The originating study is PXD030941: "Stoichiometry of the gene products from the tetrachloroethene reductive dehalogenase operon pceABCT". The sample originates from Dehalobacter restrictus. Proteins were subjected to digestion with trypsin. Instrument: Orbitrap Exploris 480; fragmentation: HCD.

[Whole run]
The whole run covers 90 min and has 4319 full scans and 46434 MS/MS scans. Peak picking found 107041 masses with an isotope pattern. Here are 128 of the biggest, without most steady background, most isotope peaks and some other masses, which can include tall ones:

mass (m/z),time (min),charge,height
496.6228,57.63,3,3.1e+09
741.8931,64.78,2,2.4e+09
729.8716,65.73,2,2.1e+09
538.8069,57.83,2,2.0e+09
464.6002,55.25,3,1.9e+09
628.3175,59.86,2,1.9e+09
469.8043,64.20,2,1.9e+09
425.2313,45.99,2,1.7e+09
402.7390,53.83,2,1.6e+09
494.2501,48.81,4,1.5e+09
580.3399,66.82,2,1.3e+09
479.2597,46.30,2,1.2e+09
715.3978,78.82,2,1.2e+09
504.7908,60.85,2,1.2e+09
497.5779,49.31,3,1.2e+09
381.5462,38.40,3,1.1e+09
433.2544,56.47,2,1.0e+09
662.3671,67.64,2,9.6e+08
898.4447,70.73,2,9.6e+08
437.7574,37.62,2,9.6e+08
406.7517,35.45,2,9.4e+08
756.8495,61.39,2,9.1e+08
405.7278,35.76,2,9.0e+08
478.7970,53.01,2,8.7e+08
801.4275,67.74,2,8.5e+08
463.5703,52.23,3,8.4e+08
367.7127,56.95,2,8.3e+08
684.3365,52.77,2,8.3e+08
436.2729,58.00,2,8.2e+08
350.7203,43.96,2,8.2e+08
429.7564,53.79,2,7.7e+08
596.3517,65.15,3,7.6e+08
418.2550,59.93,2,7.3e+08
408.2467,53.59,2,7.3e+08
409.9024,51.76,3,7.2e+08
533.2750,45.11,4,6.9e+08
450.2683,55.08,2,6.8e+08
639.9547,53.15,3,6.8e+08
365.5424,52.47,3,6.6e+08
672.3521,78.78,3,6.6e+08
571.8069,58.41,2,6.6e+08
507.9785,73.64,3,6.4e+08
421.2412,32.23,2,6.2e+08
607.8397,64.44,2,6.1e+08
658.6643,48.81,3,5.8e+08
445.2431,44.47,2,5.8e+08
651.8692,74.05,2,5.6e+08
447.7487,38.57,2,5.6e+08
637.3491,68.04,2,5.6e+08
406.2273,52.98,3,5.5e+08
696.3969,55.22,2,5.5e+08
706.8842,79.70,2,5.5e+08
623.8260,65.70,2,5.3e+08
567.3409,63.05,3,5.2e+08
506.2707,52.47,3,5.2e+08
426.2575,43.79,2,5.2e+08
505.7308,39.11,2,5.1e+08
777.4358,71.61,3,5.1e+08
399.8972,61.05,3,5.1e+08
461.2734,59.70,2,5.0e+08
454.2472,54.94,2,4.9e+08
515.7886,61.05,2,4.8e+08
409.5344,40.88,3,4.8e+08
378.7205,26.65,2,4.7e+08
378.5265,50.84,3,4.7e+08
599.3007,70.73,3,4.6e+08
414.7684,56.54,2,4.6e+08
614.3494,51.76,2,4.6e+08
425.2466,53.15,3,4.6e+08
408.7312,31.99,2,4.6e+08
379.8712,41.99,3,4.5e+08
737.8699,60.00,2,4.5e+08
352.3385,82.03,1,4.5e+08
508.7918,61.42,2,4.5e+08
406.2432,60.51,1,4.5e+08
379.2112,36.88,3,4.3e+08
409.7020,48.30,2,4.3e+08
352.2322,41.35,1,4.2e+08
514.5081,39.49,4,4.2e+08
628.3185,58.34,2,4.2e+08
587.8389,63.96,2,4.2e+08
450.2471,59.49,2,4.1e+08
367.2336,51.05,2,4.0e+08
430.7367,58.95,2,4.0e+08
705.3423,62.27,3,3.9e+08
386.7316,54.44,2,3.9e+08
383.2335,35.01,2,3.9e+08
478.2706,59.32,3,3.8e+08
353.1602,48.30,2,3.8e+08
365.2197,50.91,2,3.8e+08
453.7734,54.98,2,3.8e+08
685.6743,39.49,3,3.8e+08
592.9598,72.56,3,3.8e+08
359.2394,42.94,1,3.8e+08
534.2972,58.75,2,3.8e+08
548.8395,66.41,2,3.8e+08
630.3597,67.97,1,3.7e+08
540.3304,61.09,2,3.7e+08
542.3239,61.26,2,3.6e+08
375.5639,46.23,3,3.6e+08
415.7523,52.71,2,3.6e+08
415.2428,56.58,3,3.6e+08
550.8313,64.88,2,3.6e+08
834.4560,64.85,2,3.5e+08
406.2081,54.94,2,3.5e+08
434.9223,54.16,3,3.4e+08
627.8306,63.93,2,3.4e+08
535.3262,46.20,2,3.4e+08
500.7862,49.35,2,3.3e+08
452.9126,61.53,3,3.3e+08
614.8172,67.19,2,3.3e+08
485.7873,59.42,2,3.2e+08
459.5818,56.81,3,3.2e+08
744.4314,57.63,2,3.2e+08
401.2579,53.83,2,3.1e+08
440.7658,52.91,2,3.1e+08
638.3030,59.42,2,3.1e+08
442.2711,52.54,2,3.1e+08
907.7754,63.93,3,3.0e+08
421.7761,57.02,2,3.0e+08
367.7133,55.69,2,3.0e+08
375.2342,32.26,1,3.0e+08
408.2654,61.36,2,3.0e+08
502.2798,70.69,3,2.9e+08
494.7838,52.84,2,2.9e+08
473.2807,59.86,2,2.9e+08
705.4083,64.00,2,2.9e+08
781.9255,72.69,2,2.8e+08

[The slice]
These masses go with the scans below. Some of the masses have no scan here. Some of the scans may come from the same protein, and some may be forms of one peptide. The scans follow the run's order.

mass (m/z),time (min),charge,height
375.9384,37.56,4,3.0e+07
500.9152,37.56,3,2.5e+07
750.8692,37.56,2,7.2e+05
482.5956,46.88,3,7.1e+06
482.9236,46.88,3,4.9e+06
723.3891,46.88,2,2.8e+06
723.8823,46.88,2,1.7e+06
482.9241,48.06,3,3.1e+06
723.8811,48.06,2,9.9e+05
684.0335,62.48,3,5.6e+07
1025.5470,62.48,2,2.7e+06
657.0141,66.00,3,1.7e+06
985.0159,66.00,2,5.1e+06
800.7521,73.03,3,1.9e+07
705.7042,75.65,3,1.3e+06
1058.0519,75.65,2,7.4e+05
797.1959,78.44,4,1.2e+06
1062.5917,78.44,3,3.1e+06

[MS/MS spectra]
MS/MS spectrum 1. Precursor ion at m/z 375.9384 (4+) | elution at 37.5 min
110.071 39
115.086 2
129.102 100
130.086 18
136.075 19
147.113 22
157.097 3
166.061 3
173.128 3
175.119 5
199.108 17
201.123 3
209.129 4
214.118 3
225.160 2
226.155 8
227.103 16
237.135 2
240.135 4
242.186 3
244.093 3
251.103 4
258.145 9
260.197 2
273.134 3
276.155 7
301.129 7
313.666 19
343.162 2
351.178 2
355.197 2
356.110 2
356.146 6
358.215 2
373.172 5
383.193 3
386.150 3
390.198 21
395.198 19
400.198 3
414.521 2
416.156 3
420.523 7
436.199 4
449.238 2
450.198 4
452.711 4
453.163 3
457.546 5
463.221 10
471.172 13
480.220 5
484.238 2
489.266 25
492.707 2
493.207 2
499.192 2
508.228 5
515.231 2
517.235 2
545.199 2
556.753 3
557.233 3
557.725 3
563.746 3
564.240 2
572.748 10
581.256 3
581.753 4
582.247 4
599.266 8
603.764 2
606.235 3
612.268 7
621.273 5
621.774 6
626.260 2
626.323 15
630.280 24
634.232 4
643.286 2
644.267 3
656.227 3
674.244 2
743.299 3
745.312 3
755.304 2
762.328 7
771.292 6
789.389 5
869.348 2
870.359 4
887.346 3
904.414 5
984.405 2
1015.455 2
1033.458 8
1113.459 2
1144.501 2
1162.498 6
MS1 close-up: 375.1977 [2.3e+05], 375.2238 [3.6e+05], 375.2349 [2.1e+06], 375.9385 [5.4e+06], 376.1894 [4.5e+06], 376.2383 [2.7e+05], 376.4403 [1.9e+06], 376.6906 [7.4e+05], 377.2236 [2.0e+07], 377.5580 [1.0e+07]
Proposed peptides: {"LKPEEDYHVNEK": "secure"}
From: Protein translocase subunit SecA (secA, A0A857DLM9)
Fragment annotation: 129.102 y1-H2O; 110.071 immonium H; 489.266 y4; 630.280 y10(2+); 147.113 y1; 390.198 y3; 313.666 y5(2+); 395.198 y6(2+); 136.075 immonium Y; 130.086 y1-NH3; 199.108 int. PE-CO; 227.103 int. PE; 626.323 y5; 471.172 int. PEED; 463.221 y11(3+); 572.748 y9-H2O(2+); 258.145 y2-H2O; 1033.458 y8; 226.155 int. KP; 276.155 y2; 301.129 int. YH; 420.523 y10(3+); 1162.498 y9; 356.146 int. PEE; 771.292 int. PEEDYH; 621.774 y10-H2O(2+) 13C; 621.273 y10-H2O(2+); 789.389 y6; 373.172 y3-NH3; 508.228 y8-H2O(2+); 480.220 int. HVNE; 904.414 y7; 452.711 y7(2+); 581.753 y9(2+); 634.232 int. PEEDY; 416.156 int. DYH; 244.093 int. NE; 242.186 b2; 400.198 int. YHV; 214.118 int. VN; 273.134 int. YH-CO; 545.199 int. EDYH; 484.238 int. KPEE; 237.135 int. HV; 1015.455 y8-H2O; 517.235 y8(2+); 351.178 int. HVN; 225.160 b2-NH3; 343.162 int. VNE; 355.197 int. KPE

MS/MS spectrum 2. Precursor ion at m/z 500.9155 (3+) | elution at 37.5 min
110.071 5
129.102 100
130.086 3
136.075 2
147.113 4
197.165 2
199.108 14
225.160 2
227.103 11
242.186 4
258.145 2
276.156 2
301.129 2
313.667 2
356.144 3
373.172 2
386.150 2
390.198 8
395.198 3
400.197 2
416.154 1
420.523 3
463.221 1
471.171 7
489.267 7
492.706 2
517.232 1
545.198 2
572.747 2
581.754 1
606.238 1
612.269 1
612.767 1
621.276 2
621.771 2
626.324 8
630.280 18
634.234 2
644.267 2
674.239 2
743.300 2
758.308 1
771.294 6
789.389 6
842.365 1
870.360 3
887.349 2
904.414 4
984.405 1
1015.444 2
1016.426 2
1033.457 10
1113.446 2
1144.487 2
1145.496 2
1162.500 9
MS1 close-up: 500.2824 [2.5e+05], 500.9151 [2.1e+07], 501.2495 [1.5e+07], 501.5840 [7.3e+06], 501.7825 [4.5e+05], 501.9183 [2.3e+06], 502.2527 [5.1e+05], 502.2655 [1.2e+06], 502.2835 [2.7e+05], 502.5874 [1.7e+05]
The same neutral mass as scan 1, at another charge and at about the same time. Shared peaks include scan 1's y7, y8, y8(2+), y9, y9(2+), y10(2+), y10(3+) and y11(3+).
Proposed peptides: {"LKPEEDYHVNEK": "secure"}
From: Protein translocase subunit SecA (secA, A0A857DLM9)
Fragment annotation: 129.102 y1-H2O; 630.280 y10(2+); 199.108 int. PE-CO; 227.103 int. PE; 1033.457 y8; 1162.500 y9; 390.198 y3; 626.324 y5; 489.267 y4; 471.171 int. PEED; 771.294 int. PEEDYH; 789.389 y6; 110.071 immonium H; 147.113 y1; 242.186 b2; 904.414 y7; 395.198 y6(2+); 130.086 y1-NH3; 356.144 int. PEE; 420.523 y10(3+); 621.771 y10-NH3(2+); 258.145 y2-H2O; 276.156 y2; 313.667 y5(2+); 136.075 immonium Y; 373.172 y3-NH3; 621.276 y10-H2O(2+); 225.160 b2-NH3; 572.747 y9-H2O(2+); 545.198 int. EDYH; 634.234 int. PEEDY; 1015.444 y8-H2O; 1016.426 y8-NH3; 1145.496 y9-H2O 13C; 1144.487 y9-H2O; 400.197 int. YHV; 301.129 int. YH; 517.232 y8(2+); 581.754 y9(2+); 463.221 y11(3+); 416.154 int. DYH

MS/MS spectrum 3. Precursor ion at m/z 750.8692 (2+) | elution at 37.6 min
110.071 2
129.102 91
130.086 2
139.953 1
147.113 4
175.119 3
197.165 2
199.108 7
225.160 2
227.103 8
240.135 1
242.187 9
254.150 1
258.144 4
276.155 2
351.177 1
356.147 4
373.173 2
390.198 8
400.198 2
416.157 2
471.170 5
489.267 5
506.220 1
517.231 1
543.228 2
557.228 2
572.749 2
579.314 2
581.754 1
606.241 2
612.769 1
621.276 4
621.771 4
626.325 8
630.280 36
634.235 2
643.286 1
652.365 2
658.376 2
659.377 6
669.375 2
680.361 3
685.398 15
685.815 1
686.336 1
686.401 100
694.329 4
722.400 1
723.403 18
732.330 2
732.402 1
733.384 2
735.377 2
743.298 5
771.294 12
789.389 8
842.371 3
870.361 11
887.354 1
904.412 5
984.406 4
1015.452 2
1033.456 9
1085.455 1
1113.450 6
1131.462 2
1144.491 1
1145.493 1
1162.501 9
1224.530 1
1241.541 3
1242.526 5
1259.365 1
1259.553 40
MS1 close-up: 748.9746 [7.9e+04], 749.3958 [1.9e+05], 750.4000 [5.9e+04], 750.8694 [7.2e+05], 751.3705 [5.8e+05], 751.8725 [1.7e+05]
The same neutral mass as scan 1, in a different charge state and at about the same time. The peaks in common include scan 1's y5, y6, y7, y8, y8(2+), y9, y9(2+) and y10(2+).
Proposed peptides: {"LKPEEDYHVNEK": "secure"}
From: Protein translocase subunit SecA (secA, A0A857DLM9)
Fragment annotation: 129.102 y1-H2O; 1259.553 y10; 630.280 y10(2+); 771.294 int. PEEDYH; 1162.501 y9; 242.187 b2; 1033.456 y8; 390.198 y3; 626.325 y5; 789.389 y6; 489.267 y4; 904.412 y7; 471.170 int. PEED; 1242.526 y10-NH3; 621.771 y10-NH3(2+); 356.147 int. PEE; 621.276 y10-H2O(2+); 258.144 y2-H2O; 694.329 y11(2+); 147.113 y1; 1241.541 y10-H2O; 634.235 int. PEEDY; 110.071 immonium H; 373.173 y3-NH3; 225.160 b2-NH3; 400.198 int. YHV; 579.314 b5-H2O; 1015.452 y8-H2O; 276.155 y2; 130.086 y1-NH3; 416.157 int. DYH; 572.749 y9-H2O(2+); 581.754 y9(2+); 685.815 y11-NH3(2+); 1145.493 y9-H2O 13C; 351.177 int. HVN; 517.231 y8(2+); 1144.491 y9-H2O

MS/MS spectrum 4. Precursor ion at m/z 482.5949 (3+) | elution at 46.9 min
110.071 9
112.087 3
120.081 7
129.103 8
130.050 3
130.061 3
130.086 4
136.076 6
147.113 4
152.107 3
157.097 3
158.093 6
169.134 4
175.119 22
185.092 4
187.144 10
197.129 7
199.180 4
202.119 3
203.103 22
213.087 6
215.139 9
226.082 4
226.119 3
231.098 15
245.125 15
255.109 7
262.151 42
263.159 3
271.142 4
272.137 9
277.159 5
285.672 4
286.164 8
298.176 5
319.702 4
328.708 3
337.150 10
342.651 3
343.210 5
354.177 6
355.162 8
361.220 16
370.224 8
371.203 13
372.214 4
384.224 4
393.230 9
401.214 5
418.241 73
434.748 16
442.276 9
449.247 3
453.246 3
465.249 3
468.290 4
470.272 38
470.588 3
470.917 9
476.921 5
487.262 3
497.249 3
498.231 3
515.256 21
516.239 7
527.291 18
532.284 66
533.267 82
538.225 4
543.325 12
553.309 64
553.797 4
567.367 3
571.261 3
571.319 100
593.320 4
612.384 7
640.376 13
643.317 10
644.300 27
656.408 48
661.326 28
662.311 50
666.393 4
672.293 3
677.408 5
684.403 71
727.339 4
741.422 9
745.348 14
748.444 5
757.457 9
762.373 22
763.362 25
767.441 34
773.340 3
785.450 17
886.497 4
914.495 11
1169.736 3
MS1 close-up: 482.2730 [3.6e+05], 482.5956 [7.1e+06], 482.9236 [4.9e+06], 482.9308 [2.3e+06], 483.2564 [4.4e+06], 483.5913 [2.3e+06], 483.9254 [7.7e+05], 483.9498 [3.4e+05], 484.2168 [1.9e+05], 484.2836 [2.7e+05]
Proposed peptides: {"DRVVTLTENGVSR": "secure"}
From: Protein translocase subunit SecA (secA, A0A857DLM9)
Fragment annotation: 571.319 b5; 418.241 y4; 684.403 b6; 532.284 y5; 553.309 b5-H2O; 656.408 a6; 262.151 y2; 470.272 b4; 767.441 b7-H2O; 661.326 y6; 644.300 y6-NH3; 203.103 int. TE-CO; 175.119 y1; 762.373 y7; 515.256 y5-NH3; 785.450 b7; 361.220 y3; 231.098 int. TE; 245.125 y2-NH3; 745.348 y7-NH3; 371.203 b3; 543.325 a5; 914.495 b8; 187.144 int. TL-CO; 643.317 y6-H2O; 442.276 a4; 757.457 a7; 272.137 b2; 393.230 b7(2+); 215.139 int. TL; 129.103 int. GV-CO; 286.164 b5(2+); 255.109 b2-NH3; 197.129 int. TL-H2O; 354.177 b3-NH3; 213.087 int. TE-H2O; 158.093 y1-NH3; 401.214 y4-NH3; 476.921 precursor-NH3(3+); 277.159 b5-H2O(2+); 343.210 a3; 666.393 b6-H2O; 886.497 a8; 384.224 b7-H2O(2+); 271.142 int. NGV; 112.087 immonium R-NH3; 453.246 b4-NH3; 157.097 int. GV

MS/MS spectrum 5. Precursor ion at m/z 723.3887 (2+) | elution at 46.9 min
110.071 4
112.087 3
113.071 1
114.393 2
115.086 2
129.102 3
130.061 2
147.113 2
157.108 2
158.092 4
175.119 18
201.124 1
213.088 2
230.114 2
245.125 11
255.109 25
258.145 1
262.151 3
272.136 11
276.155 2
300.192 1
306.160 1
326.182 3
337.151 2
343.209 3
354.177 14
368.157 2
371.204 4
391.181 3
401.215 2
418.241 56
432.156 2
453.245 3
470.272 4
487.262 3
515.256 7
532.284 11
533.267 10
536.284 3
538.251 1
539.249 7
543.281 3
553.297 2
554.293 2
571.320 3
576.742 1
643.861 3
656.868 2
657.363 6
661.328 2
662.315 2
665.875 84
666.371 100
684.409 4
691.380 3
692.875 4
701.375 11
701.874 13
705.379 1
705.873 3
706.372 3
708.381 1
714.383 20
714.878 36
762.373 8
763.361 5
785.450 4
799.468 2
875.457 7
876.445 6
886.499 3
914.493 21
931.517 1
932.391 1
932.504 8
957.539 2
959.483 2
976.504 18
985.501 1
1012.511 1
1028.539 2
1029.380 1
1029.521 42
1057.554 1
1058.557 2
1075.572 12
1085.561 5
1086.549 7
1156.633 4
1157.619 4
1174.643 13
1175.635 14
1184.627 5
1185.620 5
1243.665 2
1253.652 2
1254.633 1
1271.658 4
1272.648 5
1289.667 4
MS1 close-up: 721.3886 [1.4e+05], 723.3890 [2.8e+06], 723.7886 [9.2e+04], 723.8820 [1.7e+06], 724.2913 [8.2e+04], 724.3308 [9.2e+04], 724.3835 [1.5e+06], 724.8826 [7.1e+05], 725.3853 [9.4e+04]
The same neutral mass as scan 4, at another charge and at about the same time. Recurring here: scan 4's b7, b8, y1, y2, y4, y5, y6 and y7.
Proposed peptides: {"DRVVTLTENGVSR": "secure"}
From: Protein translocase subunit SecA (secA, A0A857DLM9)
Fragment annotation: 666.371 y12(2+) 13C; 665.875 y12(2+); 418.241 y4; 714.878 precursor-NH3(2+); 255.109 b2-NH3; 914.493 b8; 714.383 precursor-H2O(2+); 175.119 y1; 976.504 y9; 354.177 b3-NH3; 1174.643 y11; 1075.572 y10; 532.284 y5; 272.136 b2; 245.125 y2-NH3; 762.373 y7; 875.457 y8; 515.256 y5-NH3; 657.363 y12-NH3(2+); 1185.620 b11 13C; 1085.561 b10; 1184.627 b11; 470.272 b4; 684.409 b6; 1271.658 b12; 371.204 b3; 785.450 b7; 158.092 y1-NH3; 1157.619 y11-NH3; 1156.633 y11-H2O; 112.087 immonium R-NH3; 543.281 b10(2+); 453.245 b4-NH3; 886.499 a8; 262.151 y2; 343.209 a3; 571.320 b5; 1028.539 b9; 661.328 y6; 656.868 y12-H2O(2+); 1243.665 a12; 1253.652 b12-H2O; 401.215 y4-NH3; 157.108 y1-H2O; 959.483 y9-NH3; 554.293 b5-NH3; 1254.633 b12-NH3; 1057.554 y10-H2O; 300.192 int. VVT; 201.124 int. VT

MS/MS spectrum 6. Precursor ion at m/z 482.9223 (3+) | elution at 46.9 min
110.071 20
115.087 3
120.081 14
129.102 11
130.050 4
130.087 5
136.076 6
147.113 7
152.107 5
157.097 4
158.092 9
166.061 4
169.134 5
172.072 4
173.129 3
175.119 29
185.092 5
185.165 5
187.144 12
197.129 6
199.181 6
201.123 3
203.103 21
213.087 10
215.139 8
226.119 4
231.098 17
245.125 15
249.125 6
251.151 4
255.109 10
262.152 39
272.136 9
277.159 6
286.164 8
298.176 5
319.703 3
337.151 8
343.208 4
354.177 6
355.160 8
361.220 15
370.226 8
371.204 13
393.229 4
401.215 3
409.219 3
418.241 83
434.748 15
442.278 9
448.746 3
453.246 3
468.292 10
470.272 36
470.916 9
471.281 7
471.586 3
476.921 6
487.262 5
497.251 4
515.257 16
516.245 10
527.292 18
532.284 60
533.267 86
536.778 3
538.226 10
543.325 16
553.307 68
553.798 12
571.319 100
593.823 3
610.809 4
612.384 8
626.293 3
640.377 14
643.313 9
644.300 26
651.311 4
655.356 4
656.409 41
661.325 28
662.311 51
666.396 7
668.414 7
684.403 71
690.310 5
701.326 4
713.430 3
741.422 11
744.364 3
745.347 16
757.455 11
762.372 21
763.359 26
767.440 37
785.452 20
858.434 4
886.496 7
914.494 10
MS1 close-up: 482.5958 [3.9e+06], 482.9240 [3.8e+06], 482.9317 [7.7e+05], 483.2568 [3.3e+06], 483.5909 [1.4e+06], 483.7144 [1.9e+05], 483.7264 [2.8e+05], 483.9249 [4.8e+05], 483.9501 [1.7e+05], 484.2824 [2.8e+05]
Against scan 4, this peptide measures about 0.98 Da heavier. Shared peaks include scan 4's b6, b7, b7(2+), b8, y1, y2, y3 and y4. Moved by the same mass: that scan's y5 to 533.267, y6 to 662.311, y7 to 763.359.
Proposed peptides: {"DRVVTLTEN(+0.98)GVSR": "secure"}
From: Protein translocase subunit SecA (secA, A0A857DLM9)
Fragment annotation: 571.319 b5; 533.267 y5; 418.241 y4; 684.403 b6; 553.307 b5-H2O; 662.311 y6; 656.409 a6; 262.152 y2; 767.440 b7-H2O; 470.272 b4; 175.119 y1; 763.359 y7; 644.300 y6-H2O; 203.103 int. TE-CO; 785.452 b7; 231.098 int. TE; 745.347 y7-H2O; 543.325 a5; 245.125 y2-NH3; 361.220 y3; 371.204 b3; 187.144 int. TL-CO; 129.102 int. GV-CO; 757.455 a7; 914.494 b8; 516.245 y5-NH3; 213.087 int. TE-H2O; 255.109 b2-NH3; 272.136 b2; 442.278 a4; 158.092 y1-NH3; 286.164 b5(2+); 215.139 int. TL; 666.396 b6-H2O; 886.496 a8; 354.177 b3-NH3; 476.921 precursor-H2O(3+); 277.159 b5-H2O(2+); 197.129 int. TL-H2O; 343.208 a3; 393.229 b7(2+); 157.097 int. GV; 858.434 y8-H2O; 448.746 b8-H2O(2+); 201.123 int. VT; 173.129 int. VT-CO; 401.215 y4-NH3; 453.246 b4-NH3

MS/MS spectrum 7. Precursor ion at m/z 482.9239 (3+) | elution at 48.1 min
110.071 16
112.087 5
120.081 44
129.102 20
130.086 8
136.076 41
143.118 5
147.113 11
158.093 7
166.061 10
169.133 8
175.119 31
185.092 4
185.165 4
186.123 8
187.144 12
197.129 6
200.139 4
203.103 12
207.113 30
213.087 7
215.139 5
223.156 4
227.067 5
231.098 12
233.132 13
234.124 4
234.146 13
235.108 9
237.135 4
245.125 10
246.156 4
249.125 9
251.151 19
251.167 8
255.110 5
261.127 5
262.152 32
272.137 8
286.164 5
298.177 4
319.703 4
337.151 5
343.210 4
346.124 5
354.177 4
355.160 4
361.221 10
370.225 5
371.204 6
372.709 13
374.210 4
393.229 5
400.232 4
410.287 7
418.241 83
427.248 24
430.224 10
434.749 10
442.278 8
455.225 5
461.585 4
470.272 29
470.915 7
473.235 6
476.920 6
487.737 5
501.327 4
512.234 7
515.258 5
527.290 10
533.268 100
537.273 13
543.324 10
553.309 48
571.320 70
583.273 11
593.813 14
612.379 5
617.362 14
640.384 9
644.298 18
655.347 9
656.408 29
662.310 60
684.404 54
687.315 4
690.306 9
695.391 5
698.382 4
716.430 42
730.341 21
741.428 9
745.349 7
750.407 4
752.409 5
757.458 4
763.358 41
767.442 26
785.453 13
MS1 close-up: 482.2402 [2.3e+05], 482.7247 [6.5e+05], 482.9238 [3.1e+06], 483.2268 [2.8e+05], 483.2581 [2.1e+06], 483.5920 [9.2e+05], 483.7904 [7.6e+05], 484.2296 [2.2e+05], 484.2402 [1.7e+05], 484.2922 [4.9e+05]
Same precursor as scan 6. Recurring here: that scan's b7(2+), y1, y2, y3, y4, y5, y6 and y7.
Proposed peptides: {"DRVVTLTEN(+0.98)GVSR": "secure"}
From: Protein translocase subunit SecA (secA, A0A857DLM9)
Fragment annotation: 533.268 y5; 418.241 y4; 571.320 b5; 662.310 y6; 684.404 b6; 553.309 b5-H2O; 763.358 y7; 262.152 y2; 175.119 y1; 656.408 a6; 470.272 b4; 767.442 b7-H2O; 644.298 y6-H2O; 785.453 b7; 187.144 int. TL-CO; 231.098 int. TE; 203.103 int. TE-CO; 543.324 a5; 245.125 y2-NH3; 361.221 y3; 272.137 b2; 442.278 a4; 213.087 int. TE-H2O; 158.093 y1-NH3; 745.349 y7-H2O; 476.920 precursor-H2O(3+); 371.204 b3; 197.129 int. TL-H2O; 112.087 immonium R-NH3; 255.110 b2-NH3; 215.139 int. TL; 393.229 b7(2+); 286.164 b5(2+); 346.124 int. TEN(+0.98); 757.458 a7; 343.210 a3; 354.177 b3-NH3; 400.232 y4-H2O

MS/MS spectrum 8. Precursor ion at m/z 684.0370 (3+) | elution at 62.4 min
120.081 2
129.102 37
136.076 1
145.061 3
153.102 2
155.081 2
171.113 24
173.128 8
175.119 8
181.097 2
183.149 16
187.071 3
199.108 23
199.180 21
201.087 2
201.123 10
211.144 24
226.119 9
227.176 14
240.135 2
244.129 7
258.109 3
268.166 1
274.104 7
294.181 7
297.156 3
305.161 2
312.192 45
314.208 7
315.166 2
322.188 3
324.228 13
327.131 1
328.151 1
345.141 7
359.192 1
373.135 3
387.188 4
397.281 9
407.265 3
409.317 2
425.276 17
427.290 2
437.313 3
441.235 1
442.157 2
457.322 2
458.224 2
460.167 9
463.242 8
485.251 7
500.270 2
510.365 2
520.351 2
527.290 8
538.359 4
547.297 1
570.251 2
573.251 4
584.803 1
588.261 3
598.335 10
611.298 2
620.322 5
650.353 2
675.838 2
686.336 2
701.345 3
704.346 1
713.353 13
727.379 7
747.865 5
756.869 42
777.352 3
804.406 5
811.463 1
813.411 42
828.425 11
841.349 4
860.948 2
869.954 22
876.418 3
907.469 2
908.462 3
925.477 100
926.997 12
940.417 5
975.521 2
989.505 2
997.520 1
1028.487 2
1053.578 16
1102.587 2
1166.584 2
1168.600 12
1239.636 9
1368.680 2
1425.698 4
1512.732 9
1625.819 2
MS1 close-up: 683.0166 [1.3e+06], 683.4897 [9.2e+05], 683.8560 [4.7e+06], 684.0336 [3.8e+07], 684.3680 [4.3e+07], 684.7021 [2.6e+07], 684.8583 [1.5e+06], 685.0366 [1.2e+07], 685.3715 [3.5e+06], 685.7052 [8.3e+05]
Proposed peptides: {"TPLIISGEADKPTELYFR": "secure"}
From: Protein translocase subunit SecA (secA, A0A857DLM9)
Fragment annotation: 925.477 y7; 312.192 b3; 756.869 y13(2+); 813.411 y14(2+); 171.113 a2; 211.144 int. PL; 199.108 b2; 869.954 y15(2+); 199.180 int. LI-CO; 425.276 b4; 1053.578 y8; 183.149 int. PL-CO; 227.176 int. LI; 713.353 y12(2+); 324.228 int. PLI; 1168.600 y9; 828.425 y6; 598.335 y4; 1512.732 y13; 1239.636 y10; 397.281 a4; 527.290 y8(2+); 175.119 y1; 463.242 y7(2+); 274.104 int. SGE; 294.181 b3-H2O; 727.379 y5; 244.129 int. DK; 345.141 int. SGEA; 485.251 y3; 620.322 y10(2+); 747.865 y13-H2O(2+); 804.406 y14-H2O(2+); 538.359 b5; 1425.698 y12; 387.188 int. ISGE; 187.071 int. GE; 373.135 int. GEAD; 258.109 int. GEA; 407.265 b4-H2O; 145.061 int. SG; 322.188 y2; 437.313 int. PLII; 520.351 b5-H2O; 181.097 b2-H2O; 650.353 y17(3+); 315.166 int. ADK; 907.469 y7-H2O; 201.087 int. EA; 305.161 y2-NH3; 1625.819 y14; 120.081 immonium F; 675.838 y11-H2O(2+); 1368.680 y11; 510.365 a5; 860.948 y15-H2O(2+); 704.346 y12-H2O(2+); 441.235 int. PTEL; 811.463 b8; 997.520 b10; 136.076 immonium Y; 584.803 y9(2+); 328.151 int. PTE
Likely co-fragmented peptide: TVLLVDDAAFM(+15.99)R, charge 2, m/z 683.86; its peaks: 201.123 b2; 314.208 b3; 427.290 b4; 611.298 y5; 841.349 y7; 940.417 y8; 1166.584 y10

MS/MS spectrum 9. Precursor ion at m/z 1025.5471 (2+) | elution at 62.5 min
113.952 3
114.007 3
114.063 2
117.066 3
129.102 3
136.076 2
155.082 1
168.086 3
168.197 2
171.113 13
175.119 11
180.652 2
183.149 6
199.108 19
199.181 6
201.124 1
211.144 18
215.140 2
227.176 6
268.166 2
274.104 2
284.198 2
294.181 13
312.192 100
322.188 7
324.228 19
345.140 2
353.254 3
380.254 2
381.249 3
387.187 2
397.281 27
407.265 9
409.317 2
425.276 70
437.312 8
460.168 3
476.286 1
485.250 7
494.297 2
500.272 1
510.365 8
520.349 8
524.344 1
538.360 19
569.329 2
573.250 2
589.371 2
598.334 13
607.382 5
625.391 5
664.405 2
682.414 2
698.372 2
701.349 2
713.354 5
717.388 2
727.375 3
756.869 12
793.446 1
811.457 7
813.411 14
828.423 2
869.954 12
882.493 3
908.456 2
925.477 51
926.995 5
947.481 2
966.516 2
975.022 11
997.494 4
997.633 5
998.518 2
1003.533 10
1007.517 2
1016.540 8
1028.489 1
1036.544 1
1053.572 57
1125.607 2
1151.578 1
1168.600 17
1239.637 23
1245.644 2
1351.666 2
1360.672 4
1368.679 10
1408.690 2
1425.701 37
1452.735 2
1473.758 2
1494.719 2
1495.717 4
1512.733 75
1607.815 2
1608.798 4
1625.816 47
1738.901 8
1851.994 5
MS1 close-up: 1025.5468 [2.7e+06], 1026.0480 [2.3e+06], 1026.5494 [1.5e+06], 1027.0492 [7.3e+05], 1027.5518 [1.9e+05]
The same neutral mass as scan 8, at another charge and at about the same time. Shared peaks include scan 8's y11, y12, y12(2+), y13, y13(2+), y14, y14(2+) and y15(2+).
Proposed peptides: {"TPLIISGEADKPTELYFR": "secure"}
From: Protein translocase subunit SecA (secA, A0A857DLM9)
Fragment annotation: 312.192 b3; 1512.733 y13; 425.276 b4; 1053.572 y8; 925.477 y7; 1625.816 y14; 1425.701 y12; 397.281 a4; 1239.637 y10; 538.360 b5; 324.228 int. PLI; 199.108 b2; 211.144 int. PL; 1168.600 y9; 813.411 y14(2+); 171.113 a2; 598.334 y4; 294.181 b3-H2O; 756.869 y13(2+); 869.954 y15(2+); 975.022 y17(2+); 175.119 y1; 1368.679 y11; 407.265 b4-H2O; 510.365 a5; 1016.540 precursor-H2O(2+); 520.349 b5-H2O; 437.312 int. PLII; 1738.901 y15; 322.188 y2; 485.250 y3; 811.457 b8; 183.149 int. PL-CO; 199.181 int. LI-CO; 227.176 int. LI; 607.382 b6-H2O; 625.391 b6; 1851.994 y16; 713.354 y12(2+); 1495.717 y13-NH3; 1608.798 y14-NH3; 727.375 y5; 882.493 b9; 664.405 b7-H2O; 274.104 int. SGE; 1125.607 b11; 1494.719 y13-H2O; 1607.815 y14-H2O; 682.414 b7; 136.076 immonium Y; 828.423 y6; 345.140 int. SGEA; 387.187 int. ISGE; 908.456 y7-NH3; 966.516 y17-NH3(2+); 284.198 a3; 1036.544 y8-NH3; 793.446 b8-H2O; 201.124 int. IS; 524.344 int. PLIIS; 1151.578 y9-NH3

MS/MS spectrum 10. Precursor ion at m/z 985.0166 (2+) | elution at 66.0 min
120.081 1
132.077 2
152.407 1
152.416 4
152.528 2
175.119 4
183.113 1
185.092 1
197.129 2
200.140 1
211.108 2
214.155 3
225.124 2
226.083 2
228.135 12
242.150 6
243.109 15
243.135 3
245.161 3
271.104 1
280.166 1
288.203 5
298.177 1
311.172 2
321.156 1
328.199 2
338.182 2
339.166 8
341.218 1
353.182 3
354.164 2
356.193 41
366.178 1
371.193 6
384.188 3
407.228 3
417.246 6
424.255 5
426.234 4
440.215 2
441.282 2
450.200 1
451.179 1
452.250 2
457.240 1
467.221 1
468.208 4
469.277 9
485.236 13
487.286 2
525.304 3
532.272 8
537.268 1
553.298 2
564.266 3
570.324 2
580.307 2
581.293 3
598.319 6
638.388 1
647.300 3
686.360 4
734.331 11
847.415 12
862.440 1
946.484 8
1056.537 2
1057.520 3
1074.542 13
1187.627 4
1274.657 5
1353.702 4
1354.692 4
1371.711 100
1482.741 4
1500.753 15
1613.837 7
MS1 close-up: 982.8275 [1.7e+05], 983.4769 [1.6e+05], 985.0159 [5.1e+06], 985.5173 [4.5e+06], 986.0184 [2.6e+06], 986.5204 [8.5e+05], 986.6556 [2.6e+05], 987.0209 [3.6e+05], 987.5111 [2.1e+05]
Proposed peptides: {"INQLEPSIQVLSDDELR": "secure"}
From: Protein translocase subunit SecA (secA, A0A857DLM9)
Fragment annotation: 1371.711 y12; 356.193 b3; 243.109 int. NQ; 1500.753 y13; 1074.542 y9; 485.236 int. NQLE; 847.415 y7; 228.135 b2; 734.331 y6; 469.277 b4; 532.272 y4; 339.166 b3-NH3; 946.484 y8; 1613.837 y14; 417.246 y3; 371.193 int. QLE; 598.319 b5; 242.150 int. QL; 1274.657 y11; 288.203 y2; 1187.627 y10; 1482.741 y13-H2O; 175.119 y1; 1354.692 y12-NH3; 1353.702 y12-H2O; 426.234 int. PSIQ; 686.360 y12(2+); 243.135 int. LE; 525.304 int. PSIQV; 214.155 int. QL-CO; 581.293 b5-NH3; 1057.520 y9-NH3; 647.300 y5; 353.182 int. QLE-H2O; 441.282 a4; 225.124 int. LE-H2O; 452.250 b4-NH3; 338.182 b3-H2O; 211.108 b2-NH3; 328.199 a3; 570.324 a5; 580.307 b5-H2O; 1056.537 y9-H2O; 200.140 a2; 638.388 int. PSIQVL; 185.092 int. PS; 862.440 y15-H2O(2+); 298.177 int. PSI; 280.166 int. PSI-H2O; 341.218 int. IQV

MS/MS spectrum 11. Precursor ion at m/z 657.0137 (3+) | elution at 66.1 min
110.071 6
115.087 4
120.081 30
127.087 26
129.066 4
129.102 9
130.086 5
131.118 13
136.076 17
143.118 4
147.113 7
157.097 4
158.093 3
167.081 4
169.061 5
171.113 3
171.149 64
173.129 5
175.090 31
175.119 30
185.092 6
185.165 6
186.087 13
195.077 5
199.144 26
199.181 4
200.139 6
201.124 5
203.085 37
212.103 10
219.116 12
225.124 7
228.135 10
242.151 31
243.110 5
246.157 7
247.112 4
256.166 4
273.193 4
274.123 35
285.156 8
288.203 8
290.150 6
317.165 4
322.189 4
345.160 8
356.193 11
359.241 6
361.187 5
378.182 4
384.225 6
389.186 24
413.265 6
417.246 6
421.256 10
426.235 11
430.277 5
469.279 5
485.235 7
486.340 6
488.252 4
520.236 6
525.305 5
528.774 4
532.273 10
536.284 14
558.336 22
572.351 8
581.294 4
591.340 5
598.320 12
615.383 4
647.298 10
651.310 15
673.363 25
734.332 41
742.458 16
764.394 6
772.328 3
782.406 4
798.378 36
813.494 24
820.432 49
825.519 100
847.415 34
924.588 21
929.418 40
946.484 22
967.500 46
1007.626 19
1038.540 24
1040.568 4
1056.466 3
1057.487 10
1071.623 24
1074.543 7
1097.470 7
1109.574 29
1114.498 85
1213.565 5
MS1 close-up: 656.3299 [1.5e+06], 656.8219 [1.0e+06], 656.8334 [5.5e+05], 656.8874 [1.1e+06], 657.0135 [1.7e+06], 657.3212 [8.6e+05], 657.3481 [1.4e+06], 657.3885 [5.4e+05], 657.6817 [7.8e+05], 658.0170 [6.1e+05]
The same neutral mass as scan 10, at another charge and at about the same time. The peaks in common include that scan's y2, y3, y4, y5, y6, y7, y8 and y9.
Proposed peptides: {"INQLEPSIQVLSDDELR": "secure"}
From: Protein translocase subunit SecA (secA, A0A857DLM9)
Fragment annotation: 734.332 y6; 847.415 y7; 175.119 y1; 946.484 y8; 598.320 b5; 356.193 b3; 647.298 y5; 532.273 y4; 228.135 b2; 288.203 y2; 1074.543 y9; 417.246 y3; 200.139 a2; 764.394 b7-H2O; 469.279 b4; 782.406 b7; 581.294 b5-NH3; 528.774 y9-H2O(2+); 158.093 y1-NH3
Likely co-fragmented peptide: AMAAFFDQALAR, charge 2, m/z 656.33; its peaks: 203.085 b2; 246.157 y2; 274.123 b3; 345.160 b4; 359.241 y3; 430.277 y4; 558.336 y5; 673.363 y6; 820.432 y7; 967.500 y8; 1038.540 y9; 1109.574 y10

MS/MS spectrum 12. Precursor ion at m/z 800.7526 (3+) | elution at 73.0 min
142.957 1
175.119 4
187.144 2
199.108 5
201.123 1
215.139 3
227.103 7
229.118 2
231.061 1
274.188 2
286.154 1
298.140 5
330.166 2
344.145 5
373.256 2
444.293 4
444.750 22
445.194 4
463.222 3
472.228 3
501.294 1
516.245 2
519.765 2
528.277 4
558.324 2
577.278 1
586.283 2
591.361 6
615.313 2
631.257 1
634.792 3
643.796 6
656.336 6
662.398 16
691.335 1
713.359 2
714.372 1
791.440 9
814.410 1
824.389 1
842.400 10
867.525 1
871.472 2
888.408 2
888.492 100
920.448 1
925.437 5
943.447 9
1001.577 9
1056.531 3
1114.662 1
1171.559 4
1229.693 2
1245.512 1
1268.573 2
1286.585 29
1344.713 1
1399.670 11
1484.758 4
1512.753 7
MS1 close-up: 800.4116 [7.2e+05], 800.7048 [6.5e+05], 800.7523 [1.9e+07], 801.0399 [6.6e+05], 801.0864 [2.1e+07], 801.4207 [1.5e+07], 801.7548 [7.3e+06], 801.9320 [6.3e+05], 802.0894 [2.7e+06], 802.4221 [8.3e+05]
Proposed peptides: {"ERLEQGETLDDLLPEAFAVVR": "secure"}
From: Protein translocase subunit SecA (secA, A0A857DLM9)
Fragment annotation: 888.492 y8; 1286.585 b11; 444.750 y8(2+); 662.398 y6; 1399.670 b12; 842.400 b7; 791.440 y7; 1001.577 y9; 943.447 b8; 1512.753 b13; 227.103 int. PE; 591.361 y5; 643.796 b11(2+); 656.336 b5; 925.437 b8-H2O; 344.145 int. LDD; 199.108 int. PE-CO; 298.140 int. PEA; 445.194 int. TLDD; 1484.758 a13; 175.119 y1; 444.293 y4; 528.277 b4; 1171.559 b10; 472.228 b8(2+); 463.222 b8-H2O(2+); 215.139 int. TL; 634.792 b11-H2O(2+); 1056.531 b9; 187.144 int. TL-CO; 1268.573 b11-H2O; 516.245 int. PEAFA; 615.313 int. PEAFAV; 713.359 b6; 519.765 b9-H2O(2+); 871.472 y8-NH3; 330.166 int. TLD; 229.118 int. LD; 274.188 y2; 373.256 y3; 586.283 b10(2+); 1229.693 y11; 201.123 int. LD-CO; 1344.713 y12; 501.294 y9(2+); 824.389 b7-H2O; 1114.662 y10; 691.335 b12-H2O(2+); 286.154 b2; 577.278 b10-H2O(2+); 231.061 int. DD; 814.410 a7

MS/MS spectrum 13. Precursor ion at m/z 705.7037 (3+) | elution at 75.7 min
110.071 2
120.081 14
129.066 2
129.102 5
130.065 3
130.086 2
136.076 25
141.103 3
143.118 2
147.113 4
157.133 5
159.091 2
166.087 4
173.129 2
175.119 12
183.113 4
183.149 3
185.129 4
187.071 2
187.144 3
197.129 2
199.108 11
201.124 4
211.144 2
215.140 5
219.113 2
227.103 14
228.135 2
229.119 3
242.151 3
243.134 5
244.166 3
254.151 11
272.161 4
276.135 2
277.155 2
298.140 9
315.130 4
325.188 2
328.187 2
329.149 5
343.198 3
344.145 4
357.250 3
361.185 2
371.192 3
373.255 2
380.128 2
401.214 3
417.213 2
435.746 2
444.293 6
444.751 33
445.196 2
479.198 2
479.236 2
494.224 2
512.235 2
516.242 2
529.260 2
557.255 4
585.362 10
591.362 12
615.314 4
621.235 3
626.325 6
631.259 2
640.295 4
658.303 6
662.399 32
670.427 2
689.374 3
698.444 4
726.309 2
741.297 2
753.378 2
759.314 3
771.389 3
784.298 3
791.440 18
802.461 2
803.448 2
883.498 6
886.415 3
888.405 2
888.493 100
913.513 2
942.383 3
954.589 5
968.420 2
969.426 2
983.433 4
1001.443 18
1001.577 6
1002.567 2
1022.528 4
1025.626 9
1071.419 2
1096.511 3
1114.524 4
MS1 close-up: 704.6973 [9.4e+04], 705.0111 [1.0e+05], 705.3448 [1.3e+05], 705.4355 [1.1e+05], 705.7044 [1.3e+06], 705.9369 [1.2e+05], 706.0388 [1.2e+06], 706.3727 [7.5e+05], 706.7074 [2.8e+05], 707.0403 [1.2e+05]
Compared with scan 12, this peptide measures about 285.15 Da lighter. The peaks in common include scan 12's y3, y4, y5, y6, y7, y8, y8(2+) and y9. Moved by the same mass: that scan's b4 to 243.134 (b2 here), b5 to 371.192 (b3 here), b7 to 557.255 (b5 here), b8 to 658.303 (b6 here), b9 to 771.389 (b7 here).
Proposed peptides: {"LEQGETLDDLLPEAFAVVR": "secure"}
From: Protein translocase subunit SecA (secA, A0A857DLM9)
Fragment annotation: 888.493 y8; 444.751 y8(2+); 662.399 y6; 1001.443 b9; 791.440 y7; 120.081 immonium F; 227.103 int. PE; 175.119 y1; 591.362 y5; 199.108 int. PE-CO; 298.140 int. PEA; 444.293 y4; 1001.577 y9; 658.303 b6; 243.134 b2; 215.140 a2; 315.130 int. EQG; 201.124 int. LD-CO; 557.255 b5; 983.433 b9-H2O; 1114.524 b10; 615.314 int. PEAFAV; 344.145 int. LDD; 640.295 b6-H2O; 1096.511 b10-H2O; 886.415 b8; 771.389 b7; 183.149 int. LP-CO; 371.192 b3; 343.198 a3; 229.119 int. LD; 516.242 int. PEAFA; 753.378 b7-H2O; 219.113 int. AF; 373.255 y3; 187.071 int. GE; 211.144 int. LP; 529.260 a5; 445.196 int. TLDD; 435.746 y8-H2O(2+)

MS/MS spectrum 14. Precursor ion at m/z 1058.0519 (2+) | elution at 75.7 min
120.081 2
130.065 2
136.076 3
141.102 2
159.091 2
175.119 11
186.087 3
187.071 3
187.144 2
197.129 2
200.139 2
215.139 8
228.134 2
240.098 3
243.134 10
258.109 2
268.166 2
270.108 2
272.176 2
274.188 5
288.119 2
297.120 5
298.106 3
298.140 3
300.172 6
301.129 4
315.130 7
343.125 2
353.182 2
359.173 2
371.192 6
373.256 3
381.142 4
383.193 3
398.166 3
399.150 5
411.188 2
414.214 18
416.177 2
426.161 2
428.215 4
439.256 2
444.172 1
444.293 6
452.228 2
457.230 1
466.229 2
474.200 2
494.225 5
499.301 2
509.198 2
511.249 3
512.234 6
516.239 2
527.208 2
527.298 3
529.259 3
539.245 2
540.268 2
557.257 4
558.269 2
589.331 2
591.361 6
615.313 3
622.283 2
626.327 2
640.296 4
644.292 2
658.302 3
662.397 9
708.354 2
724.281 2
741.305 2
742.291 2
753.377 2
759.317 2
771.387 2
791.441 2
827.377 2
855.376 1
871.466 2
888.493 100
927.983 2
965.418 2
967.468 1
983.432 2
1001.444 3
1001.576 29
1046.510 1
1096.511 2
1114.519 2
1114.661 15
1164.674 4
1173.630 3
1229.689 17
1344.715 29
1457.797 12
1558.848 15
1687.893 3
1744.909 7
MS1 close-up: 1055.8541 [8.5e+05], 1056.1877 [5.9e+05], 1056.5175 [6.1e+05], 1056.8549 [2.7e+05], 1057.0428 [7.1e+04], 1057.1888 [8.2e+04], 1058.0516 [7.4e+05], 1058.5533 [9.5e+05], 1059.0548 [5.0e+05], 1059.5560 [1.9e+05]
Same neutral mass as scan 13, at another charge and at about the same time. Recurring here: that scan's y1, y3, y4, y5, y6, y7, y8 and y9.
Proposed peptides: {"LEQGETLDDLLPEAFAVVR": "secure"}
From: Protein translocase subunit SecA (secA, A0A857DLM9)
Fragment annotation: 888.493 y8; 1344.715 y12; 1001.576 y9; 1229.689 y11; 1114.661 y10; 1558.848 y14; 1457.797 y13; 175.119 y1; 243.134 b2; 662.397 y6; 215.139 a2; 1744.909 y16; 315.130 int. EQG; 371.192 b3; 591.361 y5; 444.293 y4; 297.120 int. EQG-H2O; 274.188 y2; 428.215 b4; 557.257 b5; 640.296 b6-H2O; 658.302 b6; 373.256 y3; 186.087 int. QG; 240.098 int. EQ-H2O; 187.071 int. GE; 1001.444 b9; 298.140 int. PEA; 615.313 int. PEAFAV; 529.259 a5; 1687.893 y15; 258.109 int. EQ; 1096.511 b10-H2O; 120.081 immonium F; 753.377 b7-H2O; 1114.519 b10; 983.432 b9-H2O; 927.983 y17-H2O(2+); 539.245 b5-H2O; 270.108 int. GET-H2O; 416.177 int. QGET; 771.387 b7; 871.466 y8-NH3; 439.256 int. DLLP; 353.182 b3-H2O; 288.119 int. GET; 411.188 b4-NH3; 791.441 y7; 457.230 int. LDDL; 444.172 int. EQGE

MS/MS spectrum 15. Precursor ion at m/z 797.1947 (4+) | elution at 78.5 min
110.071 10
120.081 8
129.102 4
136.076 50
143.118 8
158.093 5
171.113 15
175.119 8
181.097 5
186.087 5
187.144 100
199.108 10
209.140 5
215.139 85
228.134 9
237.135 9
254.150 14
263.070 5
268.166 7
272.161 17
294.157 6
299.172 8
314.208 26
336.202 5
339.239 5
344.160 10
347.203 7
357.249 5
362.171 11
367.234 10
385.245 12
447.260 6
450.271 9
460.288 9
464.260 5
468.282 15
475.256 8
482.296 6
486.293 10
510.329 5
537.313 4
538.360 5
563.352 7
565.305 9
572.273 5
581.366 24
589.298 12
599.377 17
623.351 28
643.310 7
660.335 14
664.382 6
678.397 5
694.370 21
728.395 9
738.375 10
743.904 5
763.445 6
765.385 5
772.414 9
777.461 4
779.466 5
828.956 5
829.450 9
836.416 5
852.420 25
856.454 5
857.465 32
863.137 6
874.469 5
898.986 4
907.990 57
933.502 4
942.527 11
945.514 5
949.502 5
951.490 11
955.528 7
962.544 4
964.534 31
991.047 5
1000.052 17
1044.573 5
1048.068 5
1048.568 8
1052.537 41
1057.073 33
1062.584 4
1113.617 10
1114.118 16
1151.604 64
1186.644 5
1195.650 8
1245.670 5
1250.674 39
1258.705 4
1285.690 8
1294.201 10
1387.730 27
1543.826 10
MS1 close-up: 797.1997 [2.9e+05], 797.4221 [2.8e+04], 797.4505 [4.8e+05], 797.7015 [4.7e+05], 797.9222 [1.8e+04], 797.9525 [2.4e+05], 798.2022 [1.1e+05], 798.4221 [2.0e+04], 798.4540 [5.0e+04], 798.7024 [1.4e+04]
Proposed peptides: {"TLVATLPTYLNALTGLGVHVVTVNDYLATR": "secure"}
From: Protein translocase subunit SecA (secA, A0A857DLM9)
Fragment annotation: 187.144 a2; 215.139 b2; 1151.604 y10; 907.990 y17(2+); 136.076 immonium Y; 1052.537 y9; 1250.674 y11; 1057.073 y20(2+); 857.465 y16(2+); 964.534 y18(2+); 623.351 y5; 1387.730 y12; 314.208 b3; 852.420 y7; 581.366 b6-H2O; 694.370 y12(2+); 1000.052 y19(2+); 272.161 int. VAT; 599.377 b6; 1114.118 y21(2+) 13C; 468.282 b5-H2O; 171.113 int. VA; 254.150 int. VAT-H2O; 660.335 int. PTYLNA; 589.298 int. PTYLN; 385.245 b4; 951.490 y8; 362.171 int. PTY; 942.527 b9-H2O; 367.234 b4-H2O; 486.293 b5; 1113.617 y21(2+); 1294.201 y24(2+); 738.375 y6; 1543.826 y14; 110.071 immonium H; 199.108 int. PT; 344.160 int. PTY-H2O; 237.135 int. VH; 460.288 y4; 772.414 y14(2+); 228.134 int. LN; 175.119 y1; 475.256 int. LPTY; 299.172 int. LNA; 1048.568 y20-NH3(2+); 1285.690 y24-NH3(2+); 143.118 int. VA-CO; 347.203 y3; 955.528 y18-H2O(2+); 863.137 y24(3+); 294.157 int. GVH; 779.466 b8-H2O; 1245.670 y23(2+); 1186.644 y22-NH3(2+); 186.087 int. NA; 181.097 int. PT-H2O; 828.956 y15(2+); 158.093 y1-NH3; 357.249 a4; 336.202 int. VHV; 743.904 y13(2+); 209.140 int. VH-CO; 991.047 y19-H2O(2+); 1048.068 y20-H2O(2+); 898.986 y17-H2O(2+); 1258.705 b12; 1062.584 precursor(3+)

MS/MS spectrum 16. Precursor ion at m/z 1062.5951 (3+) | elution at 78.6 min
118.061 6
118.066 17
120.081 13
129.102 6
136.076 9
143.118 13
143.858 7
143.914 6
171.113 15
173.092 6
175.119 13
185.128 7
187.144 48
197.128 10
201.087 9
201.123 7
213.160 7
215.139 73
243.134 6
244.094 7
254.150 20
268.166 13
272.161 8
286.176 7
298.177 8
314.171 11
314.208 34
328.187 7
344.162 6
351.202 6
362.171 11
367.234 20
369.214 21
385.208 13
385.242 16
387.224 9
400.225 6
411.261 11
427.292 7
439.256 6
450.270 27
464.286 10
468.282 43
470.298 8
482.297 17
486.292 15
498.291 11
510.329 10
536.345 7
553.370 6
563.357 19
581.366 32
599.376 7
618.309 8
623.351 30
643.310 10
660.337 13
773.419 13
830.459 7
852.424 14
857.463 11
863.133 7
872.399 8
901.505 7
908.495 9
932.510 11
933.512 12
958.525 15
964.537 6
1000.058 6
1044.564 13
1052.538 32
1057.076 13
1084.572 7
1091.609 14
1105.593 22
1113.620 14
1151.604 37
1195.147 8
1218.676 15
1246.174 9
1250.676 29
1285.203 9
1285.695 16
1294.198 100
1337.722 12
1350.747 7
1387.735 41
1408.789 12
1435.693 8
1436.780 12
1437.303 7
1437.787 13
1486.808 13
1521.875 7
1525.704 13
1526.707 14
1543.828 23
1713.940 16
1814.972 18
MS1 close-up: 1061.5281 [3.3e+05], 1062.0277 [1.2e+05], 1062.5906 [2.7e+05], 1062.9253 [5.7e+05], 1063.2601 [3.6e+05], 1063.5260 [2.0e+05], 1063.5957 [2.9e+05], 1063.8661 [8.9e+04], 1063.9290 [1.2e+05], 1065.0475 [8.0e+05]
Same neutral mass as scan 15, at another charge and at about the same time. The peaks in common include that scan's y12, y14, y16(2+), y18(2+), y19(2+), y20(2+), y21(2+) and y24(2+).
Proposed peptides: {"TLVATLPTYLNALTGLGVHVVTVNDYLATR": "secure"}
From: Protein translocase subunit SecA (secA, A0A857DLM9)
Fragment annotation: 1294.198 y24(2+); 215.139 b2; 187.144 a2; 468.282 b5-H2O; 1387.735 y12; 1151.604 y10; 314.208 b3; 581.366 b6-H2O; 1052.538 y9; 623.351 y5; 1250.676 y11; 1543.828 y14; 254.150 int. VAT-H2O; 367.234 b4-H2O; 1814.972 y17; 385.242 b4; 1285.695 y24-NH3(2+); 1713.940 y16; 486.292 b5; 171.113 int. VA; 1113.620 y21(2+); 852.424 y7; 660.337 int. PTYLNA; 143.118 int. VA-CO; 1486.808 y13; 268.166 int. ATL-H2O; 1057.076 y20(2+); 175.119 y1; 1436.780 y27(2+); 362.171 int. PTY; 857.463 y16(2+); 197.128 b2-H2O; 136.076 immonium Y; 1285.203 y24-H2O(2+); 272.161 int. VAT; 1195.147 y22(2+); 1350.747 y25(2+); 599.376 b6; 185.128 int. AL; 286.176 int. ATL; 213.160 int. LV; 201.123 int. VT; 344.162 int. PTY-H2O; 964.537 y18(2+); 1000.058 y19(2+); 173.092 int. AT

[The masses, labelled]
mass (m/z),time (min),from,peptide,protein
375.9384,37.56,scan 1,LKPEEDYHVNEK,secA
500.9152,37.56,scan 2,LKPEEDYHVNEK,secA
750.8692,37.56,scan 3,LKPEEDYHVNEK,secA
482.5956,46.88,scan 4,DRVVTLTENGVSR,secA
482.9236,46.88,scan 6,DRVVTLTEN(+0.98)GVSR,secA
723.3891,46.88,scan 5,DRVVTLTENGVSR,secA
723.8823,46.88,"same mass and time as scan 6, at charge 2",DRVVTLTEN(+0.98)GVSR,secA
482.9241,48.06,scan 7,DRVVTLTEN(+0.98)GVSR,secA
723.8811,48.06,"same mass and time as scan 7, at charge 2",DRVVTLTEN(+0.98)GVSR,secA
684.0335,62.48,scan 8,TPLIISGEADKPTELYFR,secA
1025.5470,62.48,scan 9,TPLIISGEADKPTELYFR,secA
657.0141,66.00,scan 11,INQLEPSIQVLSDDELR,secA
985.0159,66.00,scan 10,INQLEPSIQVLSDDELR,secA
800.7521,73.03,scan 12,ERLEQGETLDDLLPEAFAVVR,secA
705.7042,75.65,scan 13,LEQGETLDDLLPEAFAVVR,secA
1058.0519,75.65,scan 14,LEQGETLDDLLPEAFAVVR,secA
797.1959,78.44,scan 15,TLVATLPTYLNALTGLGVHVVTVNDYLATR,secA
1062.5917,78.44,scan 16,TLVATLPTYLNALTGLGVHVVTVNDYLATR,secA

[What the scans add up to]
- Scans 1, 2, 3, 4, 5, 6, 7, 8, 9, 10, 11, 12, 13, 14, 15 and 16: 7 peptides of Protein translocase subunit SecA (secA, A0A857DLM9). These scans cover residues 25-41, 49-69, 106-135, 218-235 and 243-267 of its 836 residues.